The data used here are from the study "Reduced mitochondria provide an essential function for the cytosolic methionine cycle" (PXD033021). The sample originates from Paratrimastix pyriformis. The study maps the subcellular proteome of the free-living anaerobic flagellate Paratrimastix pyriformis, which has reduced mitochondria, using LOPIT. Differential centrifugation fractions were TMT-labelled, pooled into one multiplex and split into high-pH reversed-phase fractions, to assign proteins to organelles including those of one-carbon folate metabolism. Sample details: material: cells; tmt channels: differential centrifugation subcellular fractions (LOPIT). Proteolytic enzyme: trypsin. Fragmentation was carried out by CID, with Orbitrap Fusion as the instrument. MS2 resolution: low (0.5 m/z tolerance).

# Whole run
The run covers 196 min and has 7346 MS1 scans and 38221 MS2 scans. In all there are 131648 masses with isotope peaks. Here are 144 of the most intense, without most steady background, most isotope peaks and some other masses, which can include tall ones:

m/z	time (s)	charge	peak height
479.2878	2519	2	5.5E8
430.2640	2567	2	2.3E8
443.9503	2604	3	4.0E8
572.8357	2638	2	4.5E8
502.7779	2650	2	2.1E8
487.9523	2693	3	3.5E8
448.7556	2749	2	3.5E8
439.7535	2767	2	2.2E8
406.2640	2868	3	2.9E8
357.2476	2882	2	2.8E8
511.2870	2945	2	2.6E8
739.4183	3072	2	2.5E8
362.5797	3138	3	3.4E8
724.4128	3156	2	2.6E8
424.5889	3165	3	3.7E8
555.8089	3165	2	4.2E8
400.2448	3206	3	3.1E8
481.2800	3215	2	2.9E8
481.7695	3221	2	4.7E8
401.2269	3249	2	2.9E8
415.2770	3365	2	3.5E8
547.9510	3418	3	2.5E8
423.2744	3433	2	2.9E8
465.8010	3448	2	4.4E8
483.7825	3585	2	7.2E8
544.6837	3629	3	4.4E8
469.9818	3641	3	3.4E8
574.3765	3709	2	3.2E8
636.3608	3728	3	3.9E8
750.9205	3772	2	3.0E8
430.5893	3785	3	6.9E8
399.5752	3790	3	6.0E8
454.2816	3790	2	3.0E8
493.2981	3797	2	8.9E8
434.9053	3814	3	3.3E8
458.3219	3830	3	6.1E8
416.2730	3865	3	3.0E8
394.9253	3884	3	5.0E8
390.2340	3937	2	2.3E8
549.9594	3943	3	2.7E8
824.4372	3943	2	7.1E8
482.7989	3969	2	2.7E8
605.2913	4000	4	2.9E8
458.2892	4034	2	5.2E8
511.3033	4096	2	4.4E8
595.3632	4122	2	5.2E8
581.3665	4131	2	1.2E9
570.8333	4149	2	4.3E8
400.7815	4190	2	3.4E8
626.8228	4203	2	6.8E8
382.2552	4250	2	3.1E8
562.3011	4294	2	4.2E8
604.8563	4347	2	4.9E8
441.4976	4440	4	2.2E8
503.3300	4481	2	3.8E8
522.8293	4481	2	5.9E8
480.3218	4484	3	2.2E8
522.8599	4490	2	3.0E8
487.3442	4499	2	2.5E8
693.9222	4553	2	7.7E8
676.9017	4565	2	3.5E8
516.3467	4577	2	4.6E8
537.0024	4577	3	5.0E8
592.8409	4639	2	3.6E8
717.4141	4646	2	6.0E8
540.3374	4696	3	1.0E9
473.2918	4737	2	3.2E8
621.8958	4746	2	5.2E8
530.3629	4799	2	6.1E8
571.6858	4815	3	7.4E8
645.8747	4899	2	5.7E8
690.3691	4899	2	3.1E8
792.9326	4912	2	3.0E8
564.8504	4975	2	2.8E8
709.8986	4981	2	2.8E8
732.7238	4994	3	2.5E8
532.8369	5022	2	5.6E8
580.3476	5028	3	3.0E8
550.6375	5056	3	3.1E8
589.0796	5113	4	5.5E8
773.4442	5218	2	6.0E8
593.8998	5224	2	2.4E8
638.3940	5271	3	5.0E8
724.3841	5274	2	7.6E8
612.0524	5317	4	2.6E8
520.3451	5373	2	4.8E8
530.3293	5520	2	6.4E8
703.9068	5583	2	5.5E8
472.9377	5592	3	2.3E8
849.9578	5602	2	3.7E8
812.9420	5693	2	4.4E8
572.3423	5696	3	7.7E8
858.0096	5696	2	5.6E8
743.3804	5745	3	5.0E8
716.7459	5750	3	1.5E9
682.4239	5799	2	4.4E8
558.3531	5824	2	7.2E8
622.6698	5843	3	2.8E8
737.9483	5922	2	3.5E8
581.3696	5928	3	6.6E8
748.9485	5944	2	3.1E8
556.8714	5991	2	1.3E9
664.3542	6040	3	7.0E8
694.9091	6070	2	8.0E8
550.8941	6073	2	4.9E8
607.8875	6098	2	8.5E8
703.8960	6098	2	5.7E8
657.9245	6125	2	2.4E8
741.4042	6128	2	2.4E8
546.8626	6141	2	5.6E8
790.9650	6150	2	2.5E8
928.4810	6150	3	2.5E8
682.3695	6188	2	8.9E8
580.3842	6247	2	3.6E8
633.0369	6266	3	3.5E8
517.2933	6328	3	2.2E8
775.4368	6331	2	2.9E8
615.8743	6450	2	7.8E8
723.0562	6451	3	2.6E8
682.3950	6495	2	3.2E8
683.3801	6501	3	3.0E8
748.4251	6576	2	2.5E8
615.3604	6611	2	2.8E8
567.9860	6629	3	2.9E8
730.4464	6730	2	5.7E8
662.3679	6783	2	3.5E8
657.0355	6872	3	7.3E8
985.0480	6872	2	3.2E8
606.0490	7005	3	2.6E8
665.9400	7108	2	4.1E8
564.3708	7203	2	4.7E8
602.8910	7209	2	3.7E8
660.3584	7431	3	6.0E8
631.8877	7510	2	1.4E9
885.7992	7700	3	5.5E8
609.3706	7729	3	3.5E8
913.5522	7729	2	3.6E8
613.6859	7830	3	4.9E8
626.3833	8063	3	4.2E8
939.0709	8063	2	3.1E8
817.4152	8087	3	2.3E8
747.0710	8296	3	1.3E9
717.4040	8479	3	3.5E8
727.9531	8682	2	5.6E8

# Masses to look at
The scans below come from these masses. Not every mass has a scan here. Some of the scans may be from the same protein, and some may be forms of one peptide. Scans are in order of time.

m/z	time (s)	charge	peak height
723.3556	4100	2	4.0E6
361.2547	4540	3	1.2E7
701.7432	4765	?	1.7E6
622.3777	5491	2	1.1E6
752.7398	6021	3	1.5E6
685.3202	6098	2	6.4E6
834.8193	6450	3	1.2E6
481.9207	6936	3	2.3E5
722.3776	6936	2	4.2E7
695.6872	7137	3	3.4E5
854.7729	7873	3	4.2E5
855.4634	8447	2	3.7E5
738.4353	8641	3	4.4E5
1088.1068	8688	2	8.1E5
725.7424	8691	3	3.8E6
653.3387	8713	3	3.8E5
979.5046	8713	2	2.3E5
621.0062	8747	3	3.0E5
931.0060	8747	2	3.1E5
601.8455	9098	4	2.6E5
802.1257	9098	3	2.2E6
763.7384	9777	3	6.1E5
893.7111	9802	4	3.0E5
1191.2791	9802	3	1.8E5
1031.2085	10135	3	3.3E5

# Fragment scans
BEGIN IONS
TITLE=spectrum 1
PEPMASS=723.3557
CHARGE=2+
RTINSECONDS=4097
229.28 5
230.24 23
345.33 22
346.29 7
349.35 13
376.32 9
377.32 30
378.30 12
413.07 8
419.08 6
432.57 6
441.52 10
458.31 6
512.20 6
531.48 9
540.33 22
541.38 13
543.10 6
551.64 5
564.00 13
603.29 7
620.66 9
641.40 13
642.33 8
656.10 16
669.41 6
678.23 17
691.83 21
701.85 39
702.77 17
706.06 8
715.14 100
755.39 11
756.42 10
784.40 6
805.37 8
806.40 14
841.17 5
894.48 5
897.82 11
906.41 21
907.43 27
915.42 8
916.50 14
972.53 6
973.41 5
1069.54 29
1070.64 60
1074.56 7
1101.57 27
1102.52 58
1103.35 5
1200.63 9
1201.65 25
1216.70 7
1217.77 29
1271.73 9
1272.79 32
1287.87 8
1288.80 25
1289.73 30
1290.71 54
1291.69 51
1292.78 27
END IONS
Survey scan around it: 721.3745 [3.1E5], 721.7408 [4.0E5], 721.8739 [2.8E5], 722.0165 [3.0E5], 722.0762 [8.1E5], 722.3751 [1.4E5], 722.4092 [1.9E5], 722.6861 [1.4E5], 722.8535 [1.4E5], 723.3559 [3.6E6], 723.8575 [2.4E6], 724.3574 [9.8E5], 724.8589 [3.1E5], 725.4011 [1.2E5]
What it could be:
1. [TMT6plex]-FYTNC[Carbamidomethyl]GEVAR, probability 99%
Protein: RING-type E3 ubiquitin transferase (PAPYR_300, A0ABQ8UZ66)
Peak labels: {"345.33": "y3", "531.48": "y5", "805.37": "y7", "906.41": "y8", "1069.54": "y9", "377.32": "b1", "540.33": "b2", "641.40": "b3", "755.39": "b4", "915.42": "b5", "972.53": "b6", "1101.57": "b7", "1200.63": "b8", "1271.73": "b9", "229.28": "y2-NH3", "349.35": "a1"}

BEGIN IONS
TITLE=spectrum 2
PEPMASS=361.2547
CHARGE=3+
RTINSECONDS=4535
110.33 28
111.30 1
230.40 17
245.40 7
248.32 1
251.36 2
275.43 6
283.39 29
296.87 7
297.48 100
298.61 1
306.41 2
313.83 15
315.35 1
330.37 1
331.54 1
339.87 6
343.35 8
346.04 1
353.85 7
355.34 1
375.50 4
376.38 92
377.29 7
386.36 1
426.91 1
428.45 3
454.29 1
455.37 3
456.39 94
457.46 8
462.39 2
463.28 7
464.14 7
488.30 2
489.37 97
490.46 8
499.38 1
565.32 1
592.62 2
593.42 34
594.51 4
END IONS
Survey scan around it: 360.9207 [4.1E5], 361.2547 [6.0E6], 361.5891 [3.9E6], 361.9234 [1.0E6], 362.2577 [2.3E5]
What it could be: no peptide assigned

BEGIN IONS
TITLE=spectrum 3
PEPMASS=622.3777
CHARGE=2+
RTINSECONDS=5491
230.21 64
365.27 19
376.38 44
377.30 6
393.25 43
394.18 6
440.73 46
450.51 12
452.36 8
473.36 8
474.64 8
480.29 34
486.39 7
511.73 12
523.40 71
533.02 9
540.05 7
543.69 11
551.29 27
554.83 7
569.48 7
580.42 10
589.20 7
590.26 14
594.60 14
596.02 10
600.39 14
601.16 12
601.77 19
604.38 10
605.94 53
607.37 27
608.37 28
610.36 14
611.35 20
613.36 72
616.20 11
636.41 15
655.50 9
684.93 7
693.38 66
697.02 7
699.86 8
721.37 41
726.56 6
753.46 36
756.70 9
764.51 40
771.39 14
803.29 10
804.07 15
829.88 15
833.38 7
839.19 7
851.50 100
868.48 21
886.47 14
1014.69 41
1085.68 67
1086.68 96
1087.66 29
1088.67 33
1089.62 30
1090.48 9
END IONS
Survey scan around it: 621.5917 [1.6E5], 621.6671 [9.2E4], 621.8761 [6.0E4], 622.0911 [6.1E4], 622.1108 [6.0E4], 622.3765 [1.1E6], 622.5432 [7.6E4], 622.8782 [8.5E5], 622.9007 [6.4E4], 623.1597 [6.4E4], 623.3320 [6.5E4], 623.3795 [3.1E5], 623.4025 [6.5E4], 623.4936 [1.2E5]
What it could be:
1. [TMT6plex]-YSAGLFK[TMT6plex], probability 99%
Protein: Endoribonuclease Dicer (PAPYR_6097, A0ABQ8UIK8)
Peak labels: {"376.38": "y1", "523.40": "y2", "636.41": "y3", "693.38": "y4", "764.51": "y5", "851.50": "y6", "393.25": "b1", "480.29": "b2", "551.29": "b3", "608.37": "b4", "721.37": "b5", "868.48": "b6", "833.38": "y6-H2O", "590.26": "b4-H2O", "365.27": "a1", "452.36": "a2", "613.36": "precursor-H2O++", "377.30": "y1 M+1", "394.18": "b1 M+1"}

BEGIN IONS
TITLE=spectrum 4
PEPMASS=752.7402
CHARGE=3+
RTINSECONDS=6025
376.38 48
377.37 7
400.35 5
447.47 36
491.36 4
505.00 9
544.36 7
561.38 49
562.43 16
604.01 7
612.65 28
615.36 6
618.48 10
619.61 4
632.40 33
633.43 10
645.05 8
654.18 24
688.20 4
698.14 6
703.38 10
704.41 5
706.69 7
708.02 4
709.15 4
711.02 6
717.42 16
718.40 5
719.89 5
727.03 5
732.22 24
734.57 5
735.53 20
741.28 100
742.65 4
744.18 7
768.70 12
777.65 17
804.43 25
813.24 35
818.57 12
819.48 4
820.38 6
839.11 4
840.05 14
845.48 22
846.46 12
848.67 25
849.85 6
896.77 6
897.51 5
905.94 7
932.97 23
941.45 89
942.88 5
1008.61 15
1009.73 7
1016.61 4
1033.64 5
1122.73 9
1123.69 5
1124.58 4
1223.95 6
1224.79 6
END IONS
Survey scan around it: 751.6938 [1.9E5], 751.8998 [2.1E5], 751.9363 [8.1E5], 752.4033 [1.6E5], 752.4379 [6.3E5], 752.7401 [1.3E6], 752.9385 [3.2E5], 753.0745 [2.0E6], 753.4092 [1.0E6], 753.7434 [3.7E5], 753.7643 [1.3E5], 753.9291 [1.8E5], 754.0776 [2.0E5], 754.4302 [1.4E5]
What it could be:
1. [TMT6plex]-GIAFVQYNTTNDAANAK[TMT6plex], probability 99%
Protein: RRM domain-containing protein (PAPYR_3030, A0ABQ8UNL8)
Peak labels: {"376.38": "y1", "447.47": "y2", "561.38": "y3", "632.40": "y4", "703.38": "y5", "818.57": "y6", "1033.64": "y8", "706.69": "y11++", "400.35": "b2", "618.48": "b4", "717.42": "b5", "845.48": "b6", "1008.61": "b7", "505.00": "b7++", "1122.73": "b8", "612.65": "b9++", "719.89": "b11++", "777.65": "b12++", "813.24": "b13++", "848.67": "b14++", "941.45": "b16++", "544.36": "y3-NH3", "615.36": "y4-NH3", "654.18": "b10-H2O++", "768.70": "b12-H2O++", "377.37": "y1 M+1", "562.43": "y3 M+1", "619.61": "b4 M+1", "633.43": "y4 M+1", "704.41": "y5 M+1", "718.40": "b5 M+1", "819.48": "y6 M+1", "846.46": "b6 M+1", "1009.73": "b7 M+1", "1123.69": "b8 M+1"}

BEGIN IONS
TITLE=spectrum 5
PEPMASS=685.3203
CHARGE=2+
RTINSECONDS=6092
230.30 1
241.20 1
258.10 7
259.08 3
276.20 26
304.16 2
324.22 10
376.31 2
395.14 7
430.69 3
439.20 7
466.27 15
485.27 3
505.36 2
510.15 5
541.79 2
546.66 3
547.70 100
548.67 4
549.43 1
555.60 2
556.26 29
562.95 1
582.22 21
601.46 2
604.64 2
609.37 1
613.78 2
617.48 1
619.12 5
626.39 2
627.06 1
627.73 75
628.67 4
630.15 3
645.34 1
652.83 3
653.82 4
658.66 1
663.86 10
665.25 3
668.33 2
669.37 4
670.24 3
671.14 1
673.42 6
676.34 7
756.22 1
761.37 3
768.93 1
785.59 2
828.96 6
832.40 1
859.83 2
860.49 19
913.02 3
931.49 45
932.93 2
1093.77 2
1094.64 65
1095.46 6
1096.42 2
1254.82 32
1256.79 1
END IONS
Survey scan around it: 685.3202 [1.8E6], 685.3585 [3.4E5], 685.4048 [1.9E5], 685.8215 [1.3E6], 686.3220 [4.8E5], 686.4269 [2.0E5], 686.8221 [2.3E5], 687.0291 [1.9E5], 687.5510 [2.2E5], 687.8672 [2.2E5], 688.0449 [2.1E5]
What it could be:
1. [TMT6plex]-EIEC[Carbamidomethyl]VAYC[Carbamidomethyl]P, probability 99%
Protein: RidA family protein (PAPYR_7862, A0ABQ8UC34)
Peak labels: {"276.20": "y2", "439.20": "y3", "510.15": "y4", "761.37": "b4", "860.49": "b5", "931.49": "b6", "1094.64": "b7", "1254.82": "b8", "258.10": "y2-H2O", "676.34": "precursor-H2O++", "1095.46": "b7 M+1"}

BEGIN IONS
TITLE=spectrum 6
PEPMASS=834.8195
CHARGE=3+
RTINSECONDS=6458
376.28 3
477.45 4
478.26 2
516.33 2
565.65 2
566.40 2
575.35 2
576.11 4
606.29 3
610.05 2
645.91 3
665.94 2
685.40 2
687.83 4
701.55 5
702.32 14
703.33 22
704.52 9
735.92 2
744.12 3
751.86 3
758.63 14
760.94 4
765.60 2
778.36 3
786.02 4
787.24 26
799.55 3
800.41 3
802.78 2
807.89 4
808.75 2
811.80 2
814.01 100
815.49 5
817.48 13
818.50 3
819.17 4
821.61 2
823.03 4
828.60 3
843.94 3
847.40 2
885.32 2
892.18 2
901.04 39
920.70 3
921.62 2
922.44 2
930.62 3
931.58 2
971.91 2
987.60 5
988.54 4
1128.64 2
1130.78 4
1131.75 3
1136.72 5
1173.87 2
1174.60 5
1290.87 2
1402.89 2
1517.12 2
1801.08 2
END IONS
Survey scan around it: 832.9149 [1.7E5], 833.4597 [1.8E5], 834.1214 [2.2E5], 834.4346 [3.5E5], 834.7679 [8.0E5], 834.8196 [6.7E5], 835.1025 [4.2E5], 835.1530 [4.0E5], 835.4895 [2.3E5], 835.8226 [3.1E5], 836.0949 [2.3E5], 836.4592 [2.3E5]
What it could be:
1. [TMT6plex]-RIGNTLFVSGQIGINPETK[TMT6plex], probability 99%
Protein: RidA family protein (PAPYR_7862, A0ABQ8UC34)
Peak labels: {"376.28": "y1", "477.45": "y2", "606.29": "y3", "703.33": "y4", "817.48": "y5", "930.62": "y6", "987.60": "y7", "1130.78": "b8", "1402.89": "b11", "702.32": "b11++", "758.63": "b12++", "787.24": "b13++", "799.55": "y5-H2O", "704.52": "y4 M+1", "818.50": "y5 M+1", "931.58": "y6 M+1", "988.54": "y7 M+1", "1131.75": "b8 M+1"}

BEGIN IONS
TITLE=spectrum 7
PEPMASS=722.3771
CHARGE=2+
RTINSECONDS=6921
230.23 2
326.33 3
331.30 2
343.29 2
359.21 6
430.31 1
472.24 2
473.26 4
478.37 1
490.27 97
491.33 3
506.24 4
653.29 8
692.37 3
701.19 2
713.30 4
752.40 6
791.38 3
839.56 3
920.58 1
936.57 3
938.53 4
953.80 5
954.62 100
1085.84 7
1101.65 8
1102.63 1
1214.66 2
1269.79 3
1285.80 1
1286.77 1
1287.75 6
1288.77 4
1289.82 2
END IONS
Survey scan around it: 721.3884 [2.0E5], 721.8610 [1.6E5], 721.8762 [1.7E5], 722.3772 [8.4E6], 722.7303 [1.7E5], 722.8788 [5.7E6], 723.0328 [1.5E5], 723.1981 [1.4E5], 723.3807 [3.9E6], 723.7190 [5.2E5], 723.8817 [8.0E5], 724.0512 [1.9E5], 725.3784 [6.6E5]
What it could be:
1. [TMT6plex]-EFFVSDFPAR, probability 99%
Protein: RidA family protein (PAPYR_7862, A0ABQ8UC34)
Peak labels: {"343.29": "y3", "490.27": "y4", "692.37": "y6", "791.38": "y7", "938.53": "y8", "359.21": "b1", "506.24": "b2", "653.29": "b3", "752.40": "b4", "839.56": "b5", "954.62": "b6", "1101.65": "b7", "1269.79": "b9", "326.33": "y3-NH3", "472.24": "y4-H2O", "473.26": "y4-NH3", "920.58": "y8-H2O", "936.57": "b6-H2O", "331.30": "a1", "478.37": "a2", "713.30": "precursor-H2O++", "491.33": "y4 M+1", "1102.63": "b7 M+1"}

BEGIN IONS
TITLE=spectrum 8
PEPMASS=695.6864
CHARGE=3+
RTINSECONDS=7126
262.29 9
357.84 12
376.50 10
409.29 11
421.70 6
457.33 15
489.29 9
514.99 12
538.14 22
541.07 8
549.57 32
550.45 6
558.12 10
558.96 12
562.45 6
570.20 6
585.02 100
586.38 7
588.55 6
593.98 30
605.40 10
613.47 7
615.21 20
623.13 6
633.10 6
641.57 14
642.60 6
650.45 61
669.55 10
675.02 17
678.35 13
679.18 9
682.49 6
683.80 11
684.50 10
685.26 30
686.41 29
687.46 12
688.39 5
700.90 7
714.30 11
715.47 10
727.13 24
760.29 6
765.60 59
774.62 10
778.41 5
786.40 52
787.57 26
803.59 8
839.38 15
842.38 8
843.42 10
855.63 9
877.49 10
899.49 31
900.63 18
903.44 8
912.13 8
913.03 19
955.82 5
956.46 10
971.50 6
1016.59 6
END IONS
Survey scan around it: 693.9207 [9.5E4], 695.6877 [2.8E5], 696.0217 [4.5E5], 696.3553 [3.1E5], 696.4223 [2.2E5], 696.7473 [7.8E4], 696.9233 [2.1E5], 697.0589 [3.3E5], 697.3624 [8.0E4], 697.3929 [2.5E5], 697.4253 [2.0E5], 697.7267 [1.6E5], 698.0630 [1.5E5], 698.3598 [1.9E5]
What it could be:
1. [TMT6plex]-DVGNVQADSAITFEFSR, probability 99%
Protein: RING-type E3 ubiquitin transferase (PAPYR_300, A0ABQ8UZ66)
Peak labels: {"262.29": "y2", "409.29": "y3", "538.14": "y4", "685.26": "y5", "786.40": "y6", "899.49": "y7", "615.21": "b4", "714.30": "b5", "842.38": "b6", "514.99": "b8++", "558.12": "b9++", "593.98": "b10++", "650.45": "b11++", "700.90": "b12++", "774.62": "b13++", "955.82": "b16++", "549.57": "b9-H2O++", "585.02": "b10-H2O++", "765.60": "b13-H2O++", "903.44": "b15-H2O++", "787.57": "y6 M+1", "900.63": "y7 M+1"}

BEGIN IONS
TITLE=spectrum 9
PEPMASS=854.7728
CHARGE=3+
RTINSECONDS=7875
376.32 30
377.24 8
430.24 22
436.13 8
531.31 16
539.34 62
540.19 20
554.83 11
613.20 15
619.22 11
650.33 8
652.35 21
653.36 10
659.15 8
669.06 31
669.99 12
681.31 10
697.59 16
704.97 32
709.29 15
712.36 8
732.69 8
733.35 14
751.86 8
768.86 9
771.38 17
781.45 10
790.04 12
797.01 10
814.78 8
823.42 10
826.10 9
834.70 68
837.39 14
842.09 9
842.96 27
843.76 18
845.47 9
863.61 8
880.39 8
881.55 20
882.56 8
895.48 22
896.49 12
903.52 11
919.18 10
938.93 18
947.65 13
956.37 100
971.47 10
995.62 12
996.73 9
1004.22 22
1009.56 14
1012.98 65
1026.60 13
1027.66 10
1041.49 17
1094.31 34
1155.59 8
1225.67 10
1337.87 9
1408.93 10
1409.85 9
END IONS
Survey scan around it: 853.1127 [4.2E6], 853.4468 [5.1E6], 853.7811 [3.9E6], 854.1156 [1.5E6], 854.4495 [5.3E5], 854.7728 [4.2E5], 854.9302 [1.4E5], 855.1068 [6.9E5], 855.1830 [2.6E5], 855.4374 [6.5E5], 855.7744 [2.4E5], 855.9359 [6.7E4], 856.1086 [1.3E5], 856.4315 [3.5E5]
What it could be:
1. [TMT6plex]-C[Carbamidomethyl]FLTEQTDLAQMNEIYK[TMT6plex], probability 99%
Protein: RidA family protein (PAPYR_7862, A0ABQ8UC34)
Peak labels: {"376.32": "y1", "539.34": "y2", "652.35": "y3", "781.45": "y4", "895.48": "y5", "1026.60": "y6", "1225.67": "y8", "842.09": "y12++", "650.33": "b3", "880.39": "b5", "704.97": "b10++", "834.70": "b12++", "956.37": "b14++", "1012.98": "b15++", "1094.31": "b16++", "1009.56": "y6-NH3", "733.35": "b4-H2O", "613.20": "y8++ or b8++", "768.86": "b11++ or y11-H2O++", "377.24": "y1 M+1", "540.19": "y2 M+1", "653.36": "y3 M+1", "896.49": "y5 M+1", "1027.66": "y6 M+1"}

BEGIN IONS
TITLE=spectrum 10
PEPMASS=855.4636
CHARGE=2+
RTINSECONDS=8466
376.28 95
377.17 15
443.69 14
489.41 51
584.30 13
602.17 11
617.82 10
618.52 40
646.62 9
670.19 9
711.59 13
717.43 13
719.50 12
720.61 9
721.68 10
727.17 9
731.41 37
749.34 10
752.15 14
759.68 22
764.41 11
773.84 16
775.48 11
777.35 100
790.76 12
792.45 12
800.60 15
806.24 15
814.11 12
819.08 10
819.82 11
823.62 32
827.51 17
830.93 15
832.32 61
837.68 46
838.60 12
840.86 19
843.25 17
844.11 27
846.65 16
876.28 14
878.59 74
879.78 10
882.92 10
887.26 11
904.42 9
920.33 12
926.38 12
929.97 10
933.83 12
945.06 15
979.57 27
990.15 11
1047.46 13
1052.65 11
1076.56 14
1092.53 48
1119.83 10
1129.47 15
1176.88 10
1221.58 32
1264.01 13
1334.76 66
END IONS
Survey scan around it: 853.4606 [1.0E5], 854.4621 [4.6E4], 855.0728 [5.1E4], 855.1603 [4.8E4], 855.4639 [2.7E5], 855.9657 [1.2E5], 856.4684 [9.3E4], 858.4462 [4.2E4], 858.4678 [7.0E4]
What it could be:
1. [Acetyl]-STSESGQIFLELK[TMT6plex], probability 99%
Protein: DUF541 domain-containing protein (PAPYR_2589, A0ABQ8UTR7)
Peak labels: {"376.28": "y1", "489.41": "y2", "618.52": "y3", "731.41": "y4", "878.59": "y5", "1119.83": "y7", "1176.88": "y8", "719.50": "b7", "832.32": "b8", "979.57": "b9", "1092.53": "b10", "1221.58": "b11", "1334.76": "b12", "846.65": "precursor-H2O++", "377.17": "y1 M+1", "879.78": "y5 M+1"}

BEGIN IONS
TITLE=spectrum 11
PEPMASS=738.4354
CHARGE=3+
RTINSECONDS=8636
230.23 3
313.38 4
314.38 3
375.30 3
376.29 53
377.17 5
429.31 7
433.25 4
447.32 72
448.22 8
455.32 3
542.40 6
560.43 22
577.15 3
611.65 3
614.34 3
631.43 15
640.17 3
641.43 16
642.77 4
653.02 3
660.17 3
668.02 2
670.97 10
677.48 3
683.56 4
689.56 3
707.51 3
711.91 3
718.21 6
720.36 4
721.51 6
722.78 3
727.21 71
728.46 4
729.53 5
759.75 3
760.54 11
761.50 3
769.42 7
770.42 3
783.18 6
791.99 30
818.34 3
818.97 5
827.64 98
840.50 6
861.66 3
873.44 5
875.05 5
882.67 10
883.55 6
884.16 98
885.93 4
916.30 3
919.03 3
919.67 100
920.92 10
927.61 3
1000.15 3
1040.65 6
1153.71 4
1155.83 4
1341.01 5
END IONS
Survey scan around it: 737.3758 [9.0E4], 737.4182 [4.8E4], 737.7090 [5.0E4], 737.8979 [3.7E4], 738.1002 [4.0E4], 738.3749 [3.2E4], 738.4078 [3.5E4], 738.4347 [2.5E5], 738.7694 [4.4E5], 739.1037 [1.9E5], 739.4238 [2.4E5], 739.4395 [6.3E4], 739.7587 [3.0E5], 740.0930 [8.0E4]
What it could be:
1. [TMT6plex]-LQAVQASIDGQLEALAK[TMT6plex], probability 99%
Protein: RING-type E3 ubiquitin transferase (PAPYR_300, A0ABQ8UZ66)
Peak labels: {"376.29": "y1", "447.32": "y2", "560.43": "y3", "631.43": "y4", "760.54": "y5", "641.43": "b4", "769.42": "b5", "840.50": "b6", "927.61": "b7", "1040.65": "b8", "670.97": "b11++", "727.21": "b12++", "791.99": "b13++", "827.64": "b14++", "884.16": "b15++", "919.67": "b16++", "429.31": "y2-H2O", "875.05": "b15-H2O++", "377.17": "y1 M+1", "448.22": "y2 M+1", "761.50": "y5 M+1", "770.42": "b5 M+1"}

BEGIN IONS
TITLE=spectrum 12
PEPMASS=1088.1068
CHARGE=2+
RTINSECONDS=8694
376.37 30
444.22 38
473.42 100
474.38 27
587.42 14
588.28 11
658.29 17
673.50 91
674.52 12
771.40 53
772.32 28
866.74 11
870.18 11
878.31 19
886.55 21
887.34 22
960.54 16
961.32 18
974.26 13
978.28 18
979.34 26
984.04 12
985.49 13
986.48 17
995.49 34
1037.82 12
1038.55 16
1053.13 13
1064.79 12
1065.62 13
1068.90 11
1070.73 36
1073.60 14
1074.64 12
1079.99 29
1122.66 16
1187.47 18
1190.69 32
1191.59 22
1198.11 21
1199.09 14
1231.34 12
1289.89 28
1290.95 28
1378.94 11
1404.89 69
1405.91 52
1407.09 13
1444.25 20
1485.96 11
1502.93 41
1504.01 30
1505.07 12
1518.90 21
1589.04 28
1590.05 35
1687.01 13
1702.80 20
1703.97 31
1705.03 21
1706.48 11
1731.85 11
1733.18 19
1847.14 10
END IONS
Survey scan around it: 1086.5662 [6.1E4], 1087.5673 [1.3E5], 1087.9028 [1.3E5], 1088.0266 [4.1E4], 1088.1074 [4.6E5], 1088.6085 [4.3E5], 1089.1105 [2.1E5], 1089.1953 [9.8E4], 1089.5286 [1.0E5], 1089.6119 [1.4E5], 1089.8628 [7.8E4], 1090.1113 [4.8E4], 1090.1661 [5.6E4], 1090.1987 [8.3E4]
What it could be:
1. [TMT6plex]-VDNDGFTIVVDLANPK[TMT6plex], probability 99%
Protein: Uncharacterized protein (PAPYR_4412, A0ABQ8UPM6)
Peak labels: {"376.37": "y1", "473.42": "y2", "587.42": "y3", "658.29": "y4", "771.40": "y5", "886.55": "y6", "985.49": "y7", "1502.93": "y12", "1731.85": "y14", "866.74": "y14++", "1847.14": "y15", "444.22": "b2", "673.50": "b4", "1190.69": "b9", "1289.89": "b10", "1404.89": "b11", "1589.04": "b13", "1702.80": "b14", "1485.96": "y12-NH3", "960.54": "b7-H2O", "1073.60": "b8-H2O", "1079.99": "precursor-NH3++", "474.38": "y2 M+1", "674.52": "b4 M+1", "772.32": "y5 M+1", "1191.59": "b9 M+1", "1405.91": "b11 M+1", "1504.01": "y12 M+1"}

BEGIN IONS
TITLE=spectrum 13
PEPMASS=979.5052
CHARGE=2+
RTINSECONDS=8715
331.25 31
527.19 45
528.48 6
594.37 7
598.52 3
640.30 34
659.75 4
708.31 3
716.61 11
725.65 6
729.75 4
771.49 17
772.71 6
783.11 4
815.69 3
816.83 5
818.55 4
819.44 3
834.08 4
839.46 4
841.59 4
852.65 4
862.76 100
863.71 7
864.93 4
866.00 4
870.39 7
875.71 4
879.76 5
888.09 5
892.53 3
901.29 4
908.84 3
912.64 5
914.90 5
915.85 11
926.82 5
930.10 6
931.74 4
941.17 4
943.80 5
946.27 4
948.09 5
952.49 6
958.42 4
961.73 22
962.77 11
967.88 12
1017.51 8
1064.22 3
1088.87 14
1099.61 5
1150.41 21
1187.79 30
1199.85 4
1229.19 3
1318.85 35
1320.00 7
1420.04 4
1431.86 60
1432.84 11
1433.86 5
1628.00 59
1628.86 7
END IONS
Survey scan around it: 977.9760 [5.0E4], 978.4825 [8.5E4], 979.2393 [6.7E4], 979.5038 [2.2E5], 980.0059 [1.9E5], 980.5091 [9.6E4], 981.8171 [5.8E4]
What it could be:
1. [TMT6plex]-EEEIAESAVMLPVPTN, probability 90%
Protein: DUF541 domain-containing protein (PAPYR_2589, A0ABQ8UTR7)
Peak labels: {"527.19": "y5", "640.30": "y6", "771.49": "y7", "1017.51": "b7", "1088.87": "b8", "1187.79": "b9", "1318.85": "b10", "1431.86": "b11", "1628.00": "b13", "852.65": "y8-H2O", "912.64": "b6-H2O", "331.25": "y3 or a1", "1320.00": "b10 M+1", "1432.84": "b11 M+1", "1628.86": "b13 M+1"}

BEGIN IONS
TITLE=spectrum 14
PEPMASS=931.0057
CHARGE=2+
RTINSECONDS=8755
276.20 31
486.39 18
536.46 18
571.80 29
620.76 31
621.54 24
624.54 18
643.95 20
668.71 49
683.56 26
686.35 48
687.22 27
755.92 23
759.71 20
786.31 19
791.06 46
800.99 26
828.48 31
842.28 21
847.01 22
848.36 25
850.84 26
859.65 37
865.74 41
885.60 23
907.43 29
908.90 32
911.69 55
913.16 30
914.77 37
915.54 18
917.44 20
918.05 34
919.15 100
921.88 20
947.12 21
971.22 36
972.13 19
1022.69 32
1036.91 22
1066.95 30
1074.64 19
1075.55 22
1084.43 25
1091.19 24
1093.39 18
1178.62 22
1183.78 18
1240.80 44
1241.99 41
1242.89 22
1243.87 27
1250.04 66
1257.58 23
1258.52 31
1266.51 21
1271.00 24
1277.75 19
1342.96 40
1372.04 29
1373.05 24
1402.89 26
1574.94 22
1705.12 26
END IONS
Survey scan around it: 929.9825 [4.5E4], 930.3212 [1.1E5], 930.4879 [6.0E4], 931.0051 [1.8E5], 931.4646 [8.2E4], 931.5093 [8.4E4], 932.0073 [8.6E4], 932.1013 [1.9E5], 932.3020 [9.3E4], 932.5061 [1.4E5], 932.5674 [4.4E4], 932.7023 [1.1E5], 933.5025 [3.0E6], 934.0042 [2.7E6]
What it could be:
1. [TMT6plex]-GPSIVC[Carbamidomethyl]AGLVSWVMR, probability 90%
Protein: Uncharacterized protein (PAPYR_4412, A0ABQ8UPM6)
Peak labels: {"1178.62": "y10", "1277.75": "y11", "1574.94": "y14", "683.56": "b5", "1084.43": "b9", "1183.78": "b10", "921.88": "precursor-H2O++"}

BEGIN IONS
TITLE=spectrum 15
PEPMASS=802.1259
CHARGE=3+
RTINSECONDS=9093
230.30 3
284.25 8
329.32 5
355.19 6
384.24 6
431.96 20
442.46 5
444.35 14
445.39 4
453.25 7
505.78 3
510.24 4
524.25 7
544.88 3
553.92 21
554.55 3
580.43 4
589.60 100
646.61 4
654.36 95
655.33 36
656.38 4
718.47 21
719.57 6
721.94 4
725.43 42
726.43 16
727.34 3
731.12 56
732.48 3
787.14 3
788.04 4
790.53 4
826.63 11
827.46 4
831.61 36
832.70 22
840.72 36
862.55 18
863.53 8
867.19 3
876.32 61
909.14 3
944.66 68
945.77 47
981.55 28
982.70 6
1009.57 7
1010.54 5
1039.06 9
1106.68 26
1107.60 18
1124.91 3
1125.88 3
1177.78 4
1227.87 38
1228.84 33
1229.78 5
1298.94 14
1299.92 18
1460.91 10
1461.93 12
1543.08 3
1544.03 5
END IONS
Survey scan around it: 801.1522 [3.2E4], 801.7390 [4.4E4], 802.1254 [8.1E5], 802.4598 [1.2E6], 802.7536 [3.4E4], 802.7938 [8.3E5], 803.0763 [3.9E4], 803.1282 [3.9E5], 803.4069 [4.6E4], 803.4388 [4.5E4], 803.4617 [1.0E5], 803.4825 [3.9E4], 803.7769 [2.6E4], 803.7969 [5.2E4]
What it could be:
1. [TMT6plex]-VLFELLPADAPFHAPIPATR, probability 99%
Protein: DUF541 domain-containing protein (PAPYR_2589, A0ABQ8UTR7)
Peak labels: {"444.35": "y4", "654.36": "y6", "725.43": "y7", "862.55": "y8", "1009.57": "y9", "1106.68": "y10", "553.92": "y10++", "1177.78": "y11", "589.60": "y11++", "1460.91": "y14", "731.12": "y14++", "1039.06": "y19++", "329.32": "b1", "442.46": "b2", "718.47": "b4", "831.61": "b5", "944.66": "b6", "1227.87": "b9", "1298.94": "b10", "1543.08": "b12", "840.72": "b13++", "876.32": "b14++", "544.88": "y10-H2O++", "580.43": "y11-H2O++", "721.94": "y14-H2O++", "867.19": "b14-H2O++", "431.96": "y8++ or y12+++", "981.55": "b16++ or y18++", "445.39": "y4 M+1", "655.33": "y6 M+1", "719.57": "b4 M+1", "726.43": "y7 M+1", "832.70": "b5 M+1", "863.53": "y8 M+1", "945.77": "b6 M+1", "1010.54": "y9 M+1", "1107.60": "y10 M+1", "1228.84": "b9 M+1"}

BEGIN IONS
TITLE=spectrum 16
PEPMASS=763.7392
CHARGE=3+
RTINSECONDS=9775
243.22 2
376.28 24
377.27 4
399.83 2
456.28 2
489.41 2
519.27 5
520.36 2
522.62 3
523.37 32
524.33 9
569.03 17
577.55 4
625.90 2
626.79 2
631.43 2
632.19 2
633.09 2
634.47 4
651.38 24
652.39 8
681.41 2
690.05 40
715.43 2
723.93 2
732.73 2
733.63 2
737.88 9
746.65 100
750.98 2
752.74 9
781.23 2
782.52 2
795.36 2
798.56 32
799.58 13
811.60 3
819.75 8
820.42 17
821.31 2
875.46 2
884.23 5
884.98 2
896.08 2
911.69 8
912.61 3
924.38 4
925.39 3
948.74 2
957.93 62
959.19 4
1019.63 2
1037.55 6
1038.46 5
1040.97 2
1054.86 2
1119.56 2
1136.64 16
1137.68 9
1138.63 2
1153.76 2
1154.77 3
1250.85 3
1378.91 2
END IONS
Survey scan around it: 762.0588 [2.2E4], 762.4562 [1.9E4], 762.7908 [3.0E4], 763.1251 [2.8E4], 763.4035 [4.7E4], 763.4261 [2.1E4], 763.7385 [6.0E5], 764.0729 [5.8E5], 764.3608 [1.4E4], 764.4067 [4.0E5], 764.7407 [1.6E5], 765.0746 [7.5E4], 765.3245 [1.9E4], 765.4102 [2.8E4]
What it could be:
1. [TMT6plex]-FC[Carbamidomethyl]EEELVNQLFQFK[TMT6plex], probability 99%
Protein: Cap-specific mRNA (nucleoside-2'-O-)-methyltransferase 1 (PAPYR_2404, A0ABQ8UQB3)
Peak labels: {"376.28": "y1", "523.37": "y2", "651.38": "y3", "798.56": "y4", "911.69": "y5", "1153.76": "y7", "577.55": "y7++", "377.27": "b1", "795.36": "b4", "924.38": "b5", "1037.55": "b6", "569.03": "b7++", "625.90": "b8++", "690.05": "b9++", "746.65": "b10++", "884.23": "b12++", "957.93": "b13++", "634.47": "y3-NH3", "1136.64": "b7 or y7-NH3", "524.33": "y2 M+1", "652.39": "y3 M+1", "799.58": "y4 M+1", "912.61": "y5 M+1", "925.39": "b5 M+1", "1038.46": "b6 M+1"}

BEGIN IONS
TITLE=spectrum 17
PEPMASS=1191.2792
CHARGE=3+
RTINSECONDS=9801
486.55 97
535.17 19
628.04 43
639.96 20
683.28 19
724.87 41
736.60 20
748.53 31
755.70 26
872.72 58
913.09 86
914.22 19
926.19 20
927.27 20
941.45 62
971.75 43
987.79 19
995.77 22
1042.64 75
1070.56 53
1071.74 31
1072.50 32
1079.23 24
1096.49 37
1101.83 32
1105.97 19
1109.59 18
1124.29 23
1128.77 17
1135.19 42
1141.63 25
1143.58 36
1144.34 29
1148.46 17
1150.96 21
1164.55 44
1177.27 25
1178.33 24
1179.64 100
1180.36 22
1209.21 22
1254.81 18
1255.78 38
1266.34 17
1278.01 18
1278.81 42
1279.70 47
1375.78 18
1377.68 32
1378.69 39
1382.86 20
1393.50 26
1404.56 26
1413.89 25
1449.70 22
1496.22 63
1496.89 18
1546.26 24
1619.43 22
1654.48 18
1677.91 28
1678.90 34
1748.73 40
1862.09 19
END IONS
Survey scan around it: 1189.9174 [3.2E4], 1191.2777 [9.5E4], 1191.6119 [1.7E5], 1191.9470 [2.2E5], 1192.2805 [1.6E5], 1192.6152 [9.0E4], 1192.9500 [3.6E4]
What it could be:
1. [TMT6plex]-VEAAGTNVVALQLSQLANDAVVHTGEC[Carbamidomethyl]IFC[Carbamidomethyl]R, probability 99%
Protein: RING-type E3 ubiquitin transferase (PAPYR_300, A0ABQ8UZ66)
Peak labels: {"755.70": "y5", "941.45": "y7", "1042.64": "y8", "1179.64": "y9", "1278.81": "y10", "639.96": "y10++", "1377.68": "y11", "1677.91": "y14", "1748.73": "y15", "1862.09": "y16", "995.77": "y17++", "872.72": "b7", "971.75": "b8", "1070.56": "b9", "1141.63": "b10", "1254.81": "b11", "1382.86": "b12", "1496.22": "b13", "1546.26": "b28++", "1619.43": "b29++", "1071.74": "b9 M+1", "1678.90": "y14 M+1"}

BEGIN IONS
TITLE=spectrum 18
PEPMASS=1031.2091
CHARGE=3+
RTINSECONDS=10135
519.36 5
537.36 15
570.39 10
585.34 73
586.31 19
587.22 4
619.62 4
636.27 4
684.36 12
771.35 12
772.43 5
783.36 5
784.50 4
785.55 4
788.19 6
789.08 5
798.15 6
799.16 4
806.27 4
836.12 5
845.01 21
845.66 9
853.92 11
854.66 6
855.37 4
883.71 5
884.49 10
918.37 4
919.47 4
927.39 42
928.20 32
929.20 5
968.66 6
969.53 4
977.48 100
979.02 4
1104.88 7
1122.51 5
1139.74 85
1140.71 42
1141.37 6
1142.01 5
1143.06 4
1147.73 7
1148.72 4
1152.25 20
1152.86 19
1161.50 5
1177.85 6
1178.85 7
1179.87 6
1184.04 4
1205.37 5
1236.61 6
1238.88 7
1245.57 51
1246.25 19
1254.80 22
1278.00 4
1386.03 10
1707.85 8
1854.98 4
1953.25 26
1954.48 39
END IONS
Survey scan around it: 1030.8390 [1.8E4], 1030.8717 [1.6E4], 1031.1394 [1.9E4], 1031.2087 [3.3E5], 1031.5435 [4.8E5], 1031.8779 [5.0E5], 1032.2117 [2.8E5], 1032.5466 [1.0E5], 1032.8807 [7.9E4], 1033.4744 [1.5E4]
What it could be:
1. [TMT6plex]-AMLSSSLDIDDESIFVPGTISVPVDVR, probability 90%
Protein: DUF541 domain-containing protein (PAPYR_2589, A0ABQ8UTR7)
Peak labels: {"585.34": "y5", "684.36": "y6", "771.35": "y7", "884.49": "y8", "1139.74": "y11", "570.39": "y11++", "1238.88": "y12", "1386.03": "y13", "806.27": "b6", "1147.73": "b9", "853.92": "b14++", "927.39": "b15++", "1953.25": "b16", "977.48": "b16++", "845.01": "b14-H2O++", "1152.25": "b20-H2O++", "586.31": "y5 M+1", "772.43": "y7 M+1", "1140.71": "y11 M+1", "1148.72": "b9 M+1"}

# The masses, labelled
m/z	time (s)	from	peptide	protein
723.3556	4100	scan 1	[TMT6plex]-FYTNC[Carbamidomethyl]GEVAR	RING-type E3 ubiquitin transferase (A0ABQ8UZ66)
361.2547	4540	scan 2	unknown	-
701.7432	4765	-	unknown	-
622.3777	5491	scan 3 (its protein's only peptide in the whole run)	[TMT6plex]-YSAGLFK[TMT6plex]	Endoribonuclease Dicer (A0ABQ8UIK8) (rests on one peptide)
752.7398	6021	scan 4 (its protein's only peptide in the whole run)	[TMT6plex]-GIAFVQYNTTNDAANAK[TMT6plex]	RRM domain-containing protein (A0ABQ8UNL8) (rests on one peptide)
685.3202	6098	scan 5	[TMT6plex]-EIEC[Carbamidomethyl]VAYC[Carbamidomethyl]P	RidA family protein (A0ABQ8UC34)
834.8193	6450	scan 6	[TMT6plex]-RIGNTLFVSGQIGINPETK[TMT6plex]	RidA family protein (A0ABQ8UC34)
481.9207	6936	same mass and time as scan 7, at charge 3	[TMT6plex]-EFFVSDFPAR	RidA family protein (A0ABQ8UC34)
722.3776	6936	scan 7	[TMT6plex]-EFFVSDFPAR	RidA family protein (A0ABQ8UC34)
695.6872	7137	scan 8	[TMT6plex]-DVGNVQADSAITFEFSR	RING-type E3 ubiquitin transferase (A0ABQ8UZ66)
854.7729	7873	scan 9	[TMT6plex]-C[Carbamidomethyl]FLTEQTDLAQMNEIYK[TMT6plex]	RidA family protein (A0ABQ8UC34)
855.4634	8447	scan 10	[Acetyl]-STSESGQIFLELK[TMT6plex]	DUF541 domain-containing protein (A0ABQ8UTR7)
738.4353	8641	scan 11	[TMT6plex]-LQAVQASIDGQLEALAK[TMT6plex]	RING-type E3 ubiquitin transferase (A0ABQ8UZ66)
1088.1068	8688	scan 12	[TMT6plex]-VDNDGFTIVVDLANPK[TMT6plex]	Uncharacterized protein (A0ABQ8UPM6)
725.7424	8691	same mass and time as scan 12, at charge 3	[TMT6plex]-VDNDGFTIVVDLANPK[TMT6plex]	Uncharacterized protein (A0ABQ8UPM6)
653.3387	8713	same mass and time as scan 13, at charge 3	[TMT6plex]-EEEIAESAVMLPVPTN	DUF541 domain-containing protein (A0ABQ8UTR7)
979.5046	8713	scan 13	[TMT6plex]-EEEIAESAVMLPVPTN	DUF541 domain-containing protein (A0ABQ8UTR7)
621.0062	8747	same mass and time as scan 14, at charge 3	[TMT6plex]-GPSIVC[Carbamidomethyl]AGLVSWVMR	Uncharacterized protein (A0ABQ8UPM6)
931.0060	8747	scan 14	[TMT6plex]-GPSIVC[Carbamidomethyl]AGLVSWVMR	Uncharacterized protein (A0ABQ8UPM6)
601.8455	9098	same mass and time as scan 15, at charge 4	[TMT6plex]-VLFELLPADAPFHAPIPATR	DUF541 domain-containing protein (A0ABQ8UTR7)
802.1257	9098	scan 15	[TMT6plex]-VLFELLPADAPFHAPIPATR	DUF541 domain-containing protein (A0ABQ8UTR7)
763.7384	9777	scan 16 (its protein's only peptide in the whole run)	[TMT6plex]-FC[Carbamidomethyl]EEELVNQLFQFK[TMT6plex]	Cap-specific mRNA (nucleoside-2'-O-)-methyltransferase 1 (A0ABQ8UQB3) (rests on one peptide)
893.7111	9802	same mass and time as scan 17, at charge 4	[TMT6plex]-VEAAGTNVVALQLSQLANDAVVHTGEC[Carbamidomethyl]IFC[Carbamidomethyl]R	RING-type E3 ubiquitin transferase (A0ABQ8UZ66)
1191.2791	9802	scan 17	[TMT6plex]-VEAAGTNVVALQLSQLANDAVVHTGEC[Carbamidomethyl]IFC[Carbamidomethyl]R	RING-type E3 ubiquitin transferase (A0ABQ8UZ66)
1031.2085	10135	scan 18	[TMT6plex]-AMLSSSLDIDDESIFVPGTISVPVDVR	DUF541 domain-containing protein (A0ABQ8UTR7)

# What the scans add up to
- Scans 1, 8, 11 and 17: 4 peptides of RING-type E3 ubiquitin transferase (PAPYR_300, A0ABQ8UZ66). These scans cover residues 358-388, 529-545, 716-725 and 835-851 of its 1088 residues.
- Scans 5, 6, 7 and 9: 4 peptides of RidA family protein (PAPYR_7862, A0ABQ8UC34). These scans cover residues 18-36, 72-98 and 113-121 of its 121 residues.
- Scans 10, 13, 15 and 18: 4 peptides of DUF541 domain-containing protein (PAPYR_2589, A0ABQ8UTR7). These scans cover residues 2-14 and 206-268 of its 282 residues.
- Scans 12 and 14: 2 peptides of Uncharacterized protein (PAPYR_4412, A0ABQ8UPM6). These scans cover residues 112-127 and 439-453 of its 542 residues.